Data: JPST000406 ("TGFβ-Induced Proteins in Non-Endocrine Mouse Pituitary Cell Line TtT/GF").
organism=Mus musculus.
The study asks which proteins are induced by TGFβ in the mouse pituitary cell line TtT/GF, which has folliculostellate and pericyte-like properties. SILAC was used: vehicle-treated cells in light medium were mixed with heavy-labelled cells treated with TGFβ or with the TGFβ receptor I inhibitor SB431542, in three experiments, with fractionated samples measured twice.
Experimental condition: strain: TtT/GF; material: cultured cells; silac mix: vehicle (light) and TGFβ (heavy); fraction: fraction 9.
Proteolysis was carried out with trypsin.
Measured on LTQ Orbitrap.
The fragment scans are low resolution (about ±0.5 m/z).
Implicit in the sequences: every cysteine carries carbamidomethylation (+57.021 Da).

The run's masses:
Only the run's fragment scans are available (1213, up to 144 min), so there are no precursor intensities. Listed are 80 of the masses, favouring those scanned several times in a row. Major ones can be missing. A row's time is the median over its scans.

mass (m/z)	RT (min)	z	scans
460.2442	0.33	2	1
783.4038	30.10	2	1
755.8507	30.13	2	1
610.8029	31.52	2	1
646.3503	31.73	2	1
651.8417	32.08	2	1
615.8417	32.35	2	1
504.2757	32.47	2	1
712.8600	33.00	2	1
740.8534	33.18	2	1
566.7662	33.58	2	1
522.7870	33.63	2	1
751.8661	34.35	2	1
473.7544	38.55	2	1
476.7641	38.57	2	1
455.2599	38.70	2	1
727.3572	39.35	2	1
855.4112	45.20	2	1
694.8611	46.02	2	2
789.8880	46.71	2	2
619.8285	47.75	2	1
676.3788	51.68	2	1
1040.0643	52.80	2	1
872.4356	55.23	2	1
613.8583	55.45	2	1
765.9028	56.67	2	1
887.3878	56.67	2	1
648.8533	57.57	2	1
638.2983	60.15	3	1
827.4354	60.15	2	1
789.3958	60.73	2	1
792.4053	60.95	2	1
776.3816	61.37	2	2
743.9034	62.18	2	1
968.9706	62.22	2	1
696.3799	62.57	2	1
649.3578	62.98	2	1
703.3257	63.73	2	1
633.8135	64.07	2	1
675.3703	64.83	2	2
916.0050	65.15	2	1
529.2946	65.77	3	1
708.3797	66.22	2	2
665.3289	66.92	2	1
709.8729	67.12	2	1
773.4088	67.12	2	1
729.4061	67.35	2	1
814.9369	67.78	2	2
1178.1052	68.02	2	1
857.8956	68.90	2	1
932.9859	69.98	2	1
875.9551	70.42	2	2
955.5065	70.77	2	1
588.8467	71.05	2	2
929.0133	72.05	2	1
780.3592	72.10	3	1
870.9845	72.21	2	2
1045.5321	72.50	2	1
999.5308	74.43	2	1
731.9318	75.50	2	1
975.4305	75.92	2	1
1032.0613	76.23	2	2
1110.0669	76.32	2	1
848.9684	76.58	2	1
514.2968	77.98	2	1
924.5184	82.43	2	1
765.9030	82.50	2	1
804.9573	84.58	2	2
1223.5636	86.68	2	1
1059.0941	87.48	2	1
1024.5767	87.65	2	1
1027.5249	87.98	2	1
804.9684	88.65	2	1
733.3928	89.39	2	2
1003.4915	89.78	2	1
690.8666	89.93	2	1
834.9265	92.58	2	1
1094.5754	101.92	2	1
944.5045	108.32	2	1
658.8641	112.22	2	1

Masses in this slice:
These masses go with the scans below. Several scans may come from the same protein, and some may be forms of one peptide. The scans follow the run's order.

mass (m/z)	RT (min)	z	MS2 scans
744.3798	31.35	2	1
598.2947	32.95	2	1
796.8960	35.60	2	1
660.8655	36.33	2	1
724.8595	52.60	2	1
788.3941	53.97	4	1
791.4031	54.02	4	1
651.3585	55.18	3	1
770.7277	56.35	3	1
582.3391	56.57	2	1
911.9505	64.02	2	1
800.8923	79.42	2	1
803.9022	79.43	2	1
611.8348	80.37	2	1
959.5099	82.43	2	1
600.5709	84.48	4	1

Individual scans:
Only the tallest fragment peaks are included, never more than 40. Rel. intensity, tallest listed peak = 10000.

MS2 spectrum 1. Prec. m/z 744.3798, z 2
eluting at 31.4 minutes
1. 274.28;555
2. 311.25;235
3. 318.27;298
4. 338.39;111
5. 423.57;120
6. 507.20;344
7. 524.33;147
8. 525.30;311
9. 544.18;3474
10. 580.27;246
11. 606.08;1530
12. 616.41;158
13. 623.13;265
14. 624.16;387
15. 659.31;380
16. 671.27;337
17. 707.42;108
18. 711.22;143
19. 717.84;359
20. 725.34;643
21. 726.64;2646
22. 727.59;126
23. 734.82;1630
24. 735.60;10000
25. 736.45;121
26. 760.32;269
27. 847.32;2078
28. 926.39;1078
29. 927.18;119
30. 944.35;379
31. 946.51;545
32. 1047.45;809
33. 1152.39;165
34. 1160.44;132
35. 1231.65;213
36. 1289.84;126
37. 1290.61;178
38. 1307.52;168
Peak labels: {"318.27": "y2", "544.18": "y4", "659.31": "y5", "760.32": "y6", "847.32": "y7", "946.51": "y8", "1047.45": "y9", "1231.65": "y11", "944.35": "b9", "671.27": "y12-H2O++", "311.25": "b3-NH3", "525.30": "b5-NH3", "624.16": "b6-NH3", "926.39": "b9-H2O", "735.60": "p-H2O++"}
Top candidate: QQALTVSTDPEHR(+6.02) 99%

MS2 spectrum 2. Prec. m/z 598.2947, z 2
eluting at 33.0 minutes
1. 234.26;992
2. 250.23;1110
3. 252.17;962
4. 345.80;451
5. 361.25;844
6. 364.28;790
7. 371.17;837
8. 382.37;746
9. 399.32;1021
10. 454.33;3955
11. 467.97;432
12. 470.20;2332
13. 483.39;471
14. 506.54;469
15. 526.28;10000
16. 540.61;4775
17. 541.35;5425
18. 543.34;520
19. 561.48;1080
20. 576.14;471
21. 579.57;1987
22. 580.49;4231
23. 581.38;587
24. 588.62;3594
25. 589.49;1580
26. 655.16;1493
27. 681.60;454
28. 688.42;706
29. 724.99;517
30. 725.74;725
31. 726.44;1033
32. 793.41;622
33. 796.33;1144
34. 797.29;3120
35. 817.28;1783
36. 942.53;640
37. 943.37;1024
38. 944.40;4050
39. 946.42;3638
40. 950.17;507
Peak labels: {"250.23": "y2", "655.16": "y5", "726.44": "y6", "797.29": "y7", "944.40": "y8", "252.17": "b3", "470.20": "b5", "688.42": "b7", "817.28": "b8", "946.42": "b9", "361.25": "y3-H2O", "234.26": "b3-H2O", "371.17": "a4", "399.32": "b4 or y7++", "541.35": "b6 or y9++"}
Top candidate: GGHFAAFEEPK(+6.02) 99%

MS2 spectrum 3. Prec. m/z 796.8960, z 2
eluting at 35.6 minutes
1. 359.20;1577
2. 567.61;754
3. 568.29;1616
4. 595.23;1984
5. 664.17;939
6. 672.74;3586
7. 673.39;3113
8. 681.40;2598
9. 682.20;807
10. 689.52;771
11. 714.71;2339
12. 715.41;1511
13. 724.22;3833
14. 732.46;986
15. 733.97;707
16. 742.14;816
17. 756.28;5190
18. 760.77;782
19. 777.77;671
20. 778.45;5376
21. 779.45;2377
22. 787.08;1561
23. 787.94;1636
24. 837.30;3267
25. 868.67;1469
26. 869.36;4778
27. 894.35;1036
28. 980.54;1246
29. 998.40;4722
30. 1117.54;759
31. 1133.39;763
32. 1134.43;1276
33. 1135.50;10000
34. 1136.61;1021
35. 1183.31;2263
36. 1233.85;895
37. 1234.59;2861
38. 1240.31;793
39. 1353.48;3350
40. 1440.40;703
Peak labels: {"756.28": "y7", "869.36": "y8", "998.40": "y9", "1135.50": "y10", "568.29": "y10++", "1234.59": "y11", "359.20": "b3", "595.23": "b5", "724.22": "b6", "837.30": "b7", "894.35": "b8", "1183.31": "b10", "1240.31": "b11", "1353.48": "b12", "1440.40": "b13", "1117.54": "y10-H2O", "672.74": "y12-H2O++", "787.94": "p-H2O++", "1136.61": "y10 iso1"}
Top candidate: MVQVHELGCEGISK(+6.02) 99%

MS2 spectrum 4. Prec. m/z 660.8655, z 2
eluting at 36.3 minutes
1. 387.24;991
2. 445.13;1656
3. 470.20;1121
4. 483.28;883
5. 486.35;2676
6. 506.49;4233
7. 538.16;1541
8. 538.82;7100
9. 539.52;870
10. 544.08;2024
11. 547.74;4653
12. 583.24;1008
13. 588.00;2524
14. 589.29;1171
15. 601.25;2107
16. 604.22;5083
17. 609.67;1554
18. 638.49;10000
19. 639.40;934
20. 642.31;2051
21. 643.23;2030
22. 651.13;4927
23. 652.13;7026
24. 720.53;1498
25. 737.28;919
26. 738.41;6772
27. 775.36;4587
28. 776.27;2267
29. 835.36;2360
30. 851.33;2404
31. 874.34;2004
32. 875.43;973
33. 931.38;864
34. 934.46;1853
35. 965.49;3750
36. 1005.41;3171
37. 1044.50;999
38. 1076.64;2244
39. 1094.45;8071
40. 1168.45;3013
Peak labels: {"387.24": "y3", "486.35": "y4", "601.25": "y5", "738.41": "y6", "851.33": "y7", "965.49": "y8", "483.28": "y8++", "1094.45": "y9", "547.74": "y9++", "604.22": "y10++", "470.20": "b4", "583.24": "b5", "835.36": "b7", "934.46": "b8", "1005.41": "b9", "1168.45": "b10", "652.13": "p-H2O++"}
Top candidate: IIENLHDVAYK(+6.02) 99%

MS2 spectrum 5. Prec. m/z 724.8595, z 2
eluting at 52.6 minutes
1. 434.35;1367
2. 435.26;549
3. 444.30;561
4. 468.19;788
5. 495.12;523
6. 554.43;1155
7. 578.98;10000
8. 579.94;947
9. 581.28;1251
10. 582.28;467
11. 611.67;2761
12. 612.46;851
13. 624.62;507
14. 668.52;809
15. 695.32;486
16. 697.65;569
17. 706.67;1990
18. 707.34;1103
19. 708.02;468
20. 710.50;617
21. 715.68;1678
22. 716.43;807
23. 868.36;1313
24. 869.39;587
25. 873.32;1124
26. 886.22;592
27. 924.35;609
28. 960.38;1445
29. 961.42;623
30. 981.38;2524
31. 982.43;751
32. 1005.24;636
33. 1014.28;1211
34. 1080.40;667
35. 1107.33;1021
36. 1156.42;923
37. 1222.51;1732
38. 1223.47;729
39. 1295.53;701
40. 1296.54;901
Peak labels: {"444.30": "y3", "581.28": "y4", "873.32": "y6", "960.38": "y7", "1107.33": "y8", "554.43": "y8++", "1222.51": "y9", "611.67": "y9++", "668.52": "y10++", "868.36": "b7", "1296.54": "b10", "715.68": "p-H2O++", "582.28": "y4 iso1", "869.39": "b7 iso1", "961.42": "y7 iso1", "1223.47": "y9 iso1"}
Top candidate: LLDFSYEHYQK(+6.02) 99%

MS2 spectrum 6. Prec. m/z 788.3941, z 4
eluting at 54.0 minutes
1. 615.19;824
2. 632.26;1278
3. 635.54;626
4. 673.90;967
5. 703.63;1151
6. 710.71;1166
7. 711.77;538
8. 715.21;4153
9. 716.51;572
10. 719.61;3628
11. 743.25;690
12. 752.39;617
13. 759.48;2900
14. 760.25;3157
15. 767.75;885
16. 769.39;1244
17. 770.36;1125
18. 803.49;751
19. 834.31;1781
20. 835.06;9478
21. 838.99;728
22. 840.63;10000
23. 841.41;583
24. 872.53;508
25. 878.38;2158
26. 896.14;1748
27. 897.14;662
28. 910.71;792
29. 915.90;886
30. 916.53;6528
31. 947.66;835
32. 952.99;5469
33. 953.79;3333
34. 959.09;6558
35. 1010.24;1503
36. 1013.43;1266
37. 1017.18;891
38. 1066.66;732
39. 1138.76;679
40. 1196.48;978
Peak labels: {"769.39": "y8", "703.63": "y14++", "767.75": "y15++", "803.49": "y16++", "838.99": "y17++", "896.14": "y18++", "952.99": "y19++", "635.54": "y19+++", "1010.24": "y20++", "673.90": "y20+++", "1066.66": "y21++", "1138.76": "y23++", "1196.48": "y24++", "840.63": "y25+++", "878.38": "y26+++", "959.09": "y28+++", "1013.43": "y29+++", "632.26": "b5", "760.25": "b6", "752.39": "y8-NH3", "615.19": "b5-NH3", "743.25": "b6-NH3", "916.53": "y27+++ or b17++"}
Top candidate: IYQNIQDGSLDLNAAESGVQHKPSAPQGGR 99%

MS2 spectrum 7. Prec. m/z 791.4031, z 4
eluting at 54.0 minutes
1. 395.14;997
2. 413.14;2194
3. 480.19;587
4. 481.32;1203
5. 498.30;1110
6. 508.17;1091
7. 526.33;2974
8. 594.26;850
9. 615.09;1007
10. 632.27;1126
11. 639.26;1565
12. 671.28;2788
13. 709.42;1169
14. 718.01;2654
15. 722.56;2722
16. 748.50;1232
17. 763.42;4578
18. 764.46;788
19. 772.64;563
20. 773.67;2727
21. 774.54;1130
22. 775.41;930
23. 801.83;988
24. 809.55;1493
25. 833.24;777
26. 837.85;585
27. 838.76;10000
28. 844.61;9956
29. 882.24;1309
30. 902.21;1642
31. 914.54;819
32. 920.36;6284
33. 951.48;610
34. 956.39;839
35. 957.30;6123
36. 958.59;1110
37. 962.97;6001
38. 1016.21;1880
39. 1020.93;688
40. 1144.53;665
Relative to scan 6, this peptide measures about 12.04 Da heavier. Shared peaks include scan 6's b5. Shifted by that mass, divided by the ion's charge: that scan's y16++ to 809.55, y18++ to 902.21, y19++ to 958.59, y20++ to 1016.21, y23++ to 1144.53.
Peak labels: {"809.55": "y16++", "902.21": "y18++", "958.59": "y19++", "1016.21": "y20++", "1144.53": "y23++", "763.42": "y23+++", "801.83": "y24+++", "920.36": "y27+++", "962.97": "y28+++", "632.27": "b5", "709.42": "y14++ or y21-H2O+++", "773.67": "b14++ or y15++", "844.61": "y25+++ or y17++", "882.24": "y26+++ or b25+++"}
Top candidate: IYQNIQDGSLDLNAAESGVQHK(+6.02)PSAPQGGR(+6.02) 99%

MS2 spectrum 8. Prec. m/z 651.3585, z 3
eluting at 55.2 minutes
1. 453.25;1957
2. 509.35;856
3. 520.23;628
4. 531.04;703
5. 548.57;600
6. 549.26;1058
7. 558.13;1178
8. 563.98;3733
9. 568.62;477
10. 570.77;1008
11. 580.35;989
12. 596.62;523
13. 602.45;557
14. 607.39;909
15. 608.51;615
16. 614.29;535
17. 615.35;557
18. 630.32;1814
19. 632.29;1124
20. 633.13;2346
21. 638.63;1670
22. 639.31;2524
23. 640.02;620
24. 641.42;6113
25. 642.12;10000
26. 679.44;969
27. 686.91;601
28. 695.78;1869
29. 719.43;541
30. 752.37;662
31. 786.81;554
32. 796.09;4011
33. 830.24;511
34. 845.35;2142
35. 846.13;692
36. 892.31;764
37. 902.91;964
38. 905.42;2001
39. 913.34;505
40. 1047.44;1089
Peak labels: {"509.35": "y4", "580.35": "y5", "679.44": "y6", "905.42": "y8", "453.25": "y8++", "570.77": "y10++", "639.31": "y11++", "695.78": "y12++", "752.37": "y13++", "796.09": "y14++", "845.35": "y15++", "902.91": "y16++", "563.98": "y15+++ or b10-H2O++"}
Top candidate: FDVSLLHTK(+6.02)PEVAAQER(+6.02) 99%

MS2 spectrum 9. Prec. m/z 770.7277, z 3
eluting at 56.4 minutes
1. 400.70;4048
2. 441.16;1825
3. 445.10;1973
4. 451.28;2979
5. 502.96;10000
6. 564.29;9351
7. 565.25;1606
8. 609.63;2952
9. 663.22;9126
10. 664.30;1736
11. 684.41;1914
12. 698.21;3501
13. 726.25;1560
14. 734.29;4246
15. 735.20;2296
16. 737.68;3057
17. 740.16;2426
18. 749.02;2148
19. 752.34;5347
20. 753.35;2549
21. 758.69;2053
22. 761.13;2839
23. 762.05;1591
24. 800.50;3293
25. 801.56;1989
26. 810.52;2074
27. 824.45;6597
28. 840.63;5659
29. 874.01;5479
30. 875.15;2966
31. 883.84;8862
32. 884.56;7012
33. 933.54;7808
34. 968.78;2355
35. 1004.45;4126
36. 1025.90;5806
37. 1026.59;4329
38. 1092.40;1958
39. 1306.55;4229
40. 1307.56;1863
Peak labels: {"451.28": "y4", "564.29": "y5", "663.22": "y6", "800.50": "y7", "400.70": "y7++", "1004.45": "y9", "502.96": "y9++", "609.63": "y11++", "734.29": "y13++", "840.63": "y15++", "883.84": "y16++", "933.54": "y17++", "968.78": "y18++", "1025.90": "y19++", "684.41": "y19+++", "737.68": "y20+++", "445.10": "b4", "1092.40": "b10", "1306.55": "b12", "824.45": "b15++", "874.01": "b16++", "565.25": "y5 iso1", "664.30": "y6 iso1", "801.56": "y7 iso1", "1307.56": "b12 iso1"}
Top candidate: VCNAVSPDK(+6.02)DVDGFHVINVGR(+6.02) 99%

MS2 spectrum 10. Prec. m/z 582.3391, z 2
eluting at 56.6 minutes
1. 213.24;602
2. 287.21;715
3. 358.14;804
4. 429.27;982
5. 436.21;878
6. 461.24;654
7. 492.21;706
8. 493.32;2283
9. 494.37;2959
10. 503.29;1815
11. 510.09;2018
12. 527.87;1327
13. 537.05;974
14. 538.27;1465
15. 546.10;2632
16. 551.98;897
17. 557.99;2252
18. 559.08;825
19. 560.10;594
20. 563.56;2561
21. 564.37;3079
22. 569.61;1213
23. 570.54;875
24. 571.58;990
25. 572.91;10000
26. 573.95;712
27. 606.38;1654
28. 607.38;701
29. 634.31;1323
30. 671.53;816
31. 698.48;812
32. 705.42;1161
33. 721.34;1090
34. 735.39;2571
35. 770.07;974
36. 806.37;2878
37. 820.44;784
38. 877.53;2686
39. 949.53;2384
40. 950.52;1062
Peak labels: {"436.21": "y4", "493.32": "y5", "606.38": "y6", "735.39": "y7", "806.37": "y8", "877.53": "y9", "503.29": "y10++", "287.21": "b3", "358.14": "b4", "429.27": "b5", "572.91": "p-H2O++", "607.38": "y6 iso1"}
Top candidate: TGQAAELGGLLK(+6.02) 99%

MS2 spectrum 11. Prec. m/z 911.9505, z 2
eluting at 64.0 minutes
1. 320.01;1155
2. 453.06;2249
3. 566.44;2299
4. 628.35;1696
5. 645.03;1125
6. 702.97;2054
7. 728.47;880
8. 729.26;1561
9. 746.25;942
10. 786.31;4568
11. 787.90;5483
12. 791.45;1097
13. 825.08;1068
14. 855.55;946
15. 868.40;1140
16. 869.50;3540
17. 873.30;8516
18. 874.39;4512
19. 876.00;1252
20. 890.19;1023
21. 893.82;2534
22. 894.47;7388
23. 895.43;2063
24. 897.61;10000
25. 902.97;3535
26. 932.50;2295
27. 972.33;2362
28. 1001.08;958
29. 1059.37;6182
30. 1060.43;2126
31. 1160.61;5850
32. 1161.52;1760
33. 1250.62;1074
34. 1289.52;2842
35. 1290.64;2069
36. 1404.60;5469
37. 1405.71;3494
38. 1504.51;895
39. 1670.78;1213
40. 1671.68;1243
Peak labels: {"453.06": "y3", "566.44": "y4", "729.26": "y5", "786.31": "y6", "873.30": "y7", "972.33": "y8", "1059.37": "y9", "1160.61": "y10", "1289.52": "y11", "1404.60": "y12", "702.97": "y12++", "787.90": "y14++", "320.01": "b3", "1670.78": "b15", "746.25": "b7-H2O", "932.50": "b9-H2O", "645.03": "b6-H2O or y11++", "902.97": "p-H2O++", "874.39": "y7 iso1", "1060.43": "y9 iso1", "1161.52": "y10 iso1", "1290.64": "y11 iso1", "1405.71": "y12 iso1", "1671.68": "b15 iso1"}
Top candidate: TFAVDETSVSGYIYHK(+6.02) 99%

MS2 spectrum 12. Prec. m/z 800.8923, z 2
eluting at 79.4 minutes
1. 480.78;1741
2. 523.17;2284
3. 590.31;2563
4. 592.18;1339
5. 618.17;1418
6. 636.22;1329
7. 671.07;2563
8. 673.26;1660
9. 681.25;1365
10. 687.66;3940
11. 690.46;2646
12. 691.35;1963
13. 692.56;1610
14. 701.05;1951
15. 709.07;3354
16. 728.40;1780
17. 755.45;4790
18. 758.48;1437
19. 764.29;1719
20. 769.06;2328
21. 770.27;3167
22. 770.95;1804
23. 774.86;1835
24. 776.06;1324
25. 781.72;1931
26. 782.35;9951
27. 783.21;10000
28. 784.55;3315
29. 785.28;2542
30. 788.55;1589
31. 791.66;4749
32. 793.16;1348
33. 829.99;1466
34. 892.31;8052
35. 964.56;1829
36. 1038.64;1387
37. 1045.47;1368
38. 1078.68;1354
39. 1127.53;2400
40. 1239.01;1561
Peak labels: {"590.31": "y5", "892.31": "y8", "1078.68": "y10", "671.07": "y12++", "523.17": "b4", "709.07": "b6", "592.18": "b5-H2O", "681.25": "a6", "791.66": "p-H2O++"}
Top candidate: FLFDSVSSQNMGLR 90%

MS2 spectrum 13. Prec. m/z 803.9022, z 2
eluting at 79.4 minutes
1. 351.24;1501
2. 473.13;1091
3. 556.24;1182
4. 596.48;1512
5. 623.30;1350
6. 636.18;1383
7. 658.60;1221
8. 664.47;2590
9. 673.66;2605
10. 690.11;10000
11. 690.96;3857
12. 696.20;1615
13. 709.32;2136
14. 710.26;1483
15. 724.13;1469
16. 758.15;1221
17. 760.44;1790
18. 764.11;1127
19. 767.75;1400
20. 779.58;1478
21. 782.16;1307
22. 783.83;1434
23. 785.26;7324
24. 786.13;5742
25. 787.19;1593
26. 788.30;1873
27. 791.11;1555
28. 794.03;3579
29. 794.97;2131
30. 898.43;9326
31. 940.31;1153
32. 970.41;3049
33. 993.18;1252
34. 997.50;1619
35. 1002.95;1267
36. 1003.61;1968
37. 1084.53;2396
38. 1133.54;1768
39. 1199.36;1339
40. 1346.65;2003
Against scan 12, the neutral mass is about 6.02 Da heavier. Shared peaks include that scan's b6. Shifted by that mass: scan 12's y8 to 898.43, y10 to 1084.53.
Peak labels: {"351.24": "y3", "898.43": "y8", "997.50": "y9", "1084.53": "y10", "1346.65": "y12", "709.32": "b6"}
Top candidate: FLFDSVSSQNMGLR(+6.02) 99%

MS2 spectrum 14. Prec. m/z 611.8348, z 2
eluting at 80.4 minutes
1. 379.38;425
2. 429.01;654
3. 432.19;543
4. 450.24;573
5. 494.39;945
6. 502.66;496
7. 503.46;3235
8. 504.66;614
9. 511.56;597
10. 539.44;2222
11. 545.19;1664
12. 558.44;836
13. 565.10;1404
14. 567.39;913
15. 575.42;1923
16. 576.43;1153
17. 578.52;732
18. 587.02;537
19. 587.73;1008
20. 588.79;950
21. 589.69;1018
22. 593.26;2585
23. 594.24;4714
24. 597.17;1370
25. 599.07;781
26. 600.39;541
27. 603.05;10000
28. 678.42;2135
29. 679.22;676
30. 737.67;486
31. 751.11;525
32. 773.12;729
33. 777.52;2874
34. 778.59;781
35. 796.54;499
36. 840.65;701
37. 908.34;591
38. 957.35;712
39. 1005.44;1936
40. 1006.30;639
Peak labels: {"379.38": "y3", "450.24": "y4", "565.10": "y5", "678.42": "y6", "777.52": "y7", "908.34": "y8", "1005.44": "y9", "503.46": "y9++", "545.19": "b5", "773.12": "b7", "957.35": "b9", "432.19": "y4-H2O", "494.39": "y9-H2O++", "603.05": "p-H2O++", "679.22": "y6 iso1", "778.59": "y7 iso1", "1006.30": "y9 iso1"}
Top candidate: CGPMVLDALIK(+6.02) 99%

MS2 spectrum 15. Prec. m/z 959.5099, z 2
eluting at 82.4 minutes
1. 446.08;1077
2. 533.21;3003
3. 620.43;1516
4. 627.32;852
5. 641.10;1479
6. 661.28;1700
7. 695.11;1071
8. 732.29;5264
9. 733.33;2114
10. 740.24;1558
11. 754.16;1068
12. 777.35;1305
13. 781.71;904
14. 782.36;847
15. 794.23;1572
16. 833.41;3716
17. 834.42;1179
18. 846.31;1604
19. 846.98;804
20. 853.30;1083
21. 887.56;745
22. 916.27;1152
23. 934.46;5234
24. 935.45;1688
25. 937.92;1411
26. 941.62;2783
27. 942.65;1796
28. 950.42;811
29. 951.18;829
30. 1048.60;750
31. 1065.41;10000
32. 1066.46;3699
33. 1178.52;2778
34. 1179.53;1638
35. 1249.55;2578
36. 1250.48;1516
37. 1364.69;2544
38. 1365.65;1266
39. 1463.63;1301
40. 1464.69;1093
Peak labels: {"446.08": "y3", "533.21": "y4", "661.28": "y5", "732.29": "y6", "833.41": "y7", "934.46": "y8", "1065.41": "y9", "1178.52": "y10", "1249.55": "y11", "1364.69": "y12", "1463.63": "y13", "782.36": "y14++", "846.31": "y15++", "740.24": "b7", "853.30": "b8", "1048.60": "y9-NH3", "950.42": "p-H2O++", "733.33": "y6 iso1", "834.42": "y7 iso1", "935.45": "y8 iso1", "1066.46": "y9 iso1", "1179.53": "y10 iso1", "1250.48": "y11 iso1", "1365.65": "y12 iso1", "1464.69": "y13 iso1"}
Top candidate: IIEVVDAIMTTAQSHQR(+6.02) 99%

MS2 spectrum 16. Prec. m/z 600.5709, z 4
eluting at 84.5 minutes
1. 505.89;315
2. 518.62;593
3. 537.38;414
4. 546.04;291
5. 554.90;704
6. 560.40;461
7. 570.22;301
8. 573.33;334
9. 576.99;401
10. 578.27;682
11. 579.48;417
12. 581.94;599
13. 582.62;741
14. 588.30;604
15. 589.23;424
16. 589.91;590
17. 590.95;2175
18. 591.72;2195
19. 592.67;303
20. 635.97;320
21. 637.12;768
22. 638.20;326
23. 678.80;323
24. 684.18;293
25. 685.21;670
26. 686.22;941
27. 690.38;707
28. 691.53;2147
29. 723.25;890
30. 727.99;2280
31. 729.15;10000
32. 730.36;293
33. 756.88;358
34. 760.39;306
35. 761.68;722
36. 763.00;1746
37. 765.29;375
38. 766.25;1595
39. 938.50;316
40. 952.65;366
Peak labels: {"686.22": "y13++", "729.15": "y20+++", "763.00": "y21+++", "591.72": "b11++", "727.99": "y14-H2O++", "723.25": "y20-H2O+++", "691.53": "y19+++ or a6"}
Top candidate: LTLYDIAHTPGVAADLSHIETR(+6.02) 65%

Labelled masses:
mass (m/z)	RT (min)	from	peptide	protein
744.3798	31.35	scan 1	QQALTVSTDPEHR(+6.02)	Copb2
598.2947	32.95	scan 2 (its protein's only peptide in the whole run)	GGHFAAFEEPK(+6.02)	Ephx1 (rests on one peptide)
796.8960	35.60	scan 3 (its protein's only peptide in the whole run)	MVQVHELGCEGISK(+6.02)	Sec23a (rests on one peptide)
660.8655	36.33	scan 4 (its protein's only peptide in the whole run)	IIENLHDVAYK(+6.02)	Uqcrc2 (rests on one peptide)
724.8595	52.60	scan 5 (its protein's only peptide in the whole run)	LLDFSYEHYQK(+6.02)	Ncln (rests on one peptide)
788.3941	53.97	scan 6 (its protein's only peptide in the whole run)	IYQNIQDGSLDLNAAESGVQHKPSAPQGGR	Rab14 (rests on one peptide)
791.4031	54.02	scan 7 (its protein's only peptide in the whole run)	IYQNIQDGSLDLNAAESGVQHK(+6.02)PSAPQGGR(+6.02)	Rab14 (rests on one peptide)
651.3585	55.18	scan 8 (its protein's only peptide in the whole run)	FDVSLLHTK(+6.02)PEVAAQER(+6.02)	Avil (rests on one peptide)
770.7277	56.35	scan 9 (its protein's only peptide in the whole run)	VCNAVSPDK(+6.02)DVDGFHVINVGR(+6.02)	Mthfd2 (rests on one peptide)
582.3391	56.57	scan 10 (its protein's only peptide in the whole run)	TGQAAELGGLLK(+6.02)	Psmd11 (rests on one peptide)
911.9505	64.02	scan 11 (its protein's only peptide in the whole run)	TFAVDETSVSGYIYHK(+6.02)	Upf1 (rests on one peptide)
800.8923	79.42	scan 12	FLFDSVSSQNMGLR	Ipo5
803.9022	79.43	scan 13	FLFDSVSSQNMGLR(+6.02)	Ipo5
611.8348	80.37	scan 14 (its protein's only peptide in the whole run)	CGPMVLDALIK(+6.02)	Sdhb (rests on one peptide)
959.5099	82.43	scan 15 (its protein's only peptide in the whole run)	IIEVVDAIMTTAQSHQR(+6.02)	Pfkp (rests on one peptide)
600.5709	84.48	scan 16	LTLYDIAHTPGVAADLSHIETR(+6.02) (uncertain)	Mdh2, if the peptide is right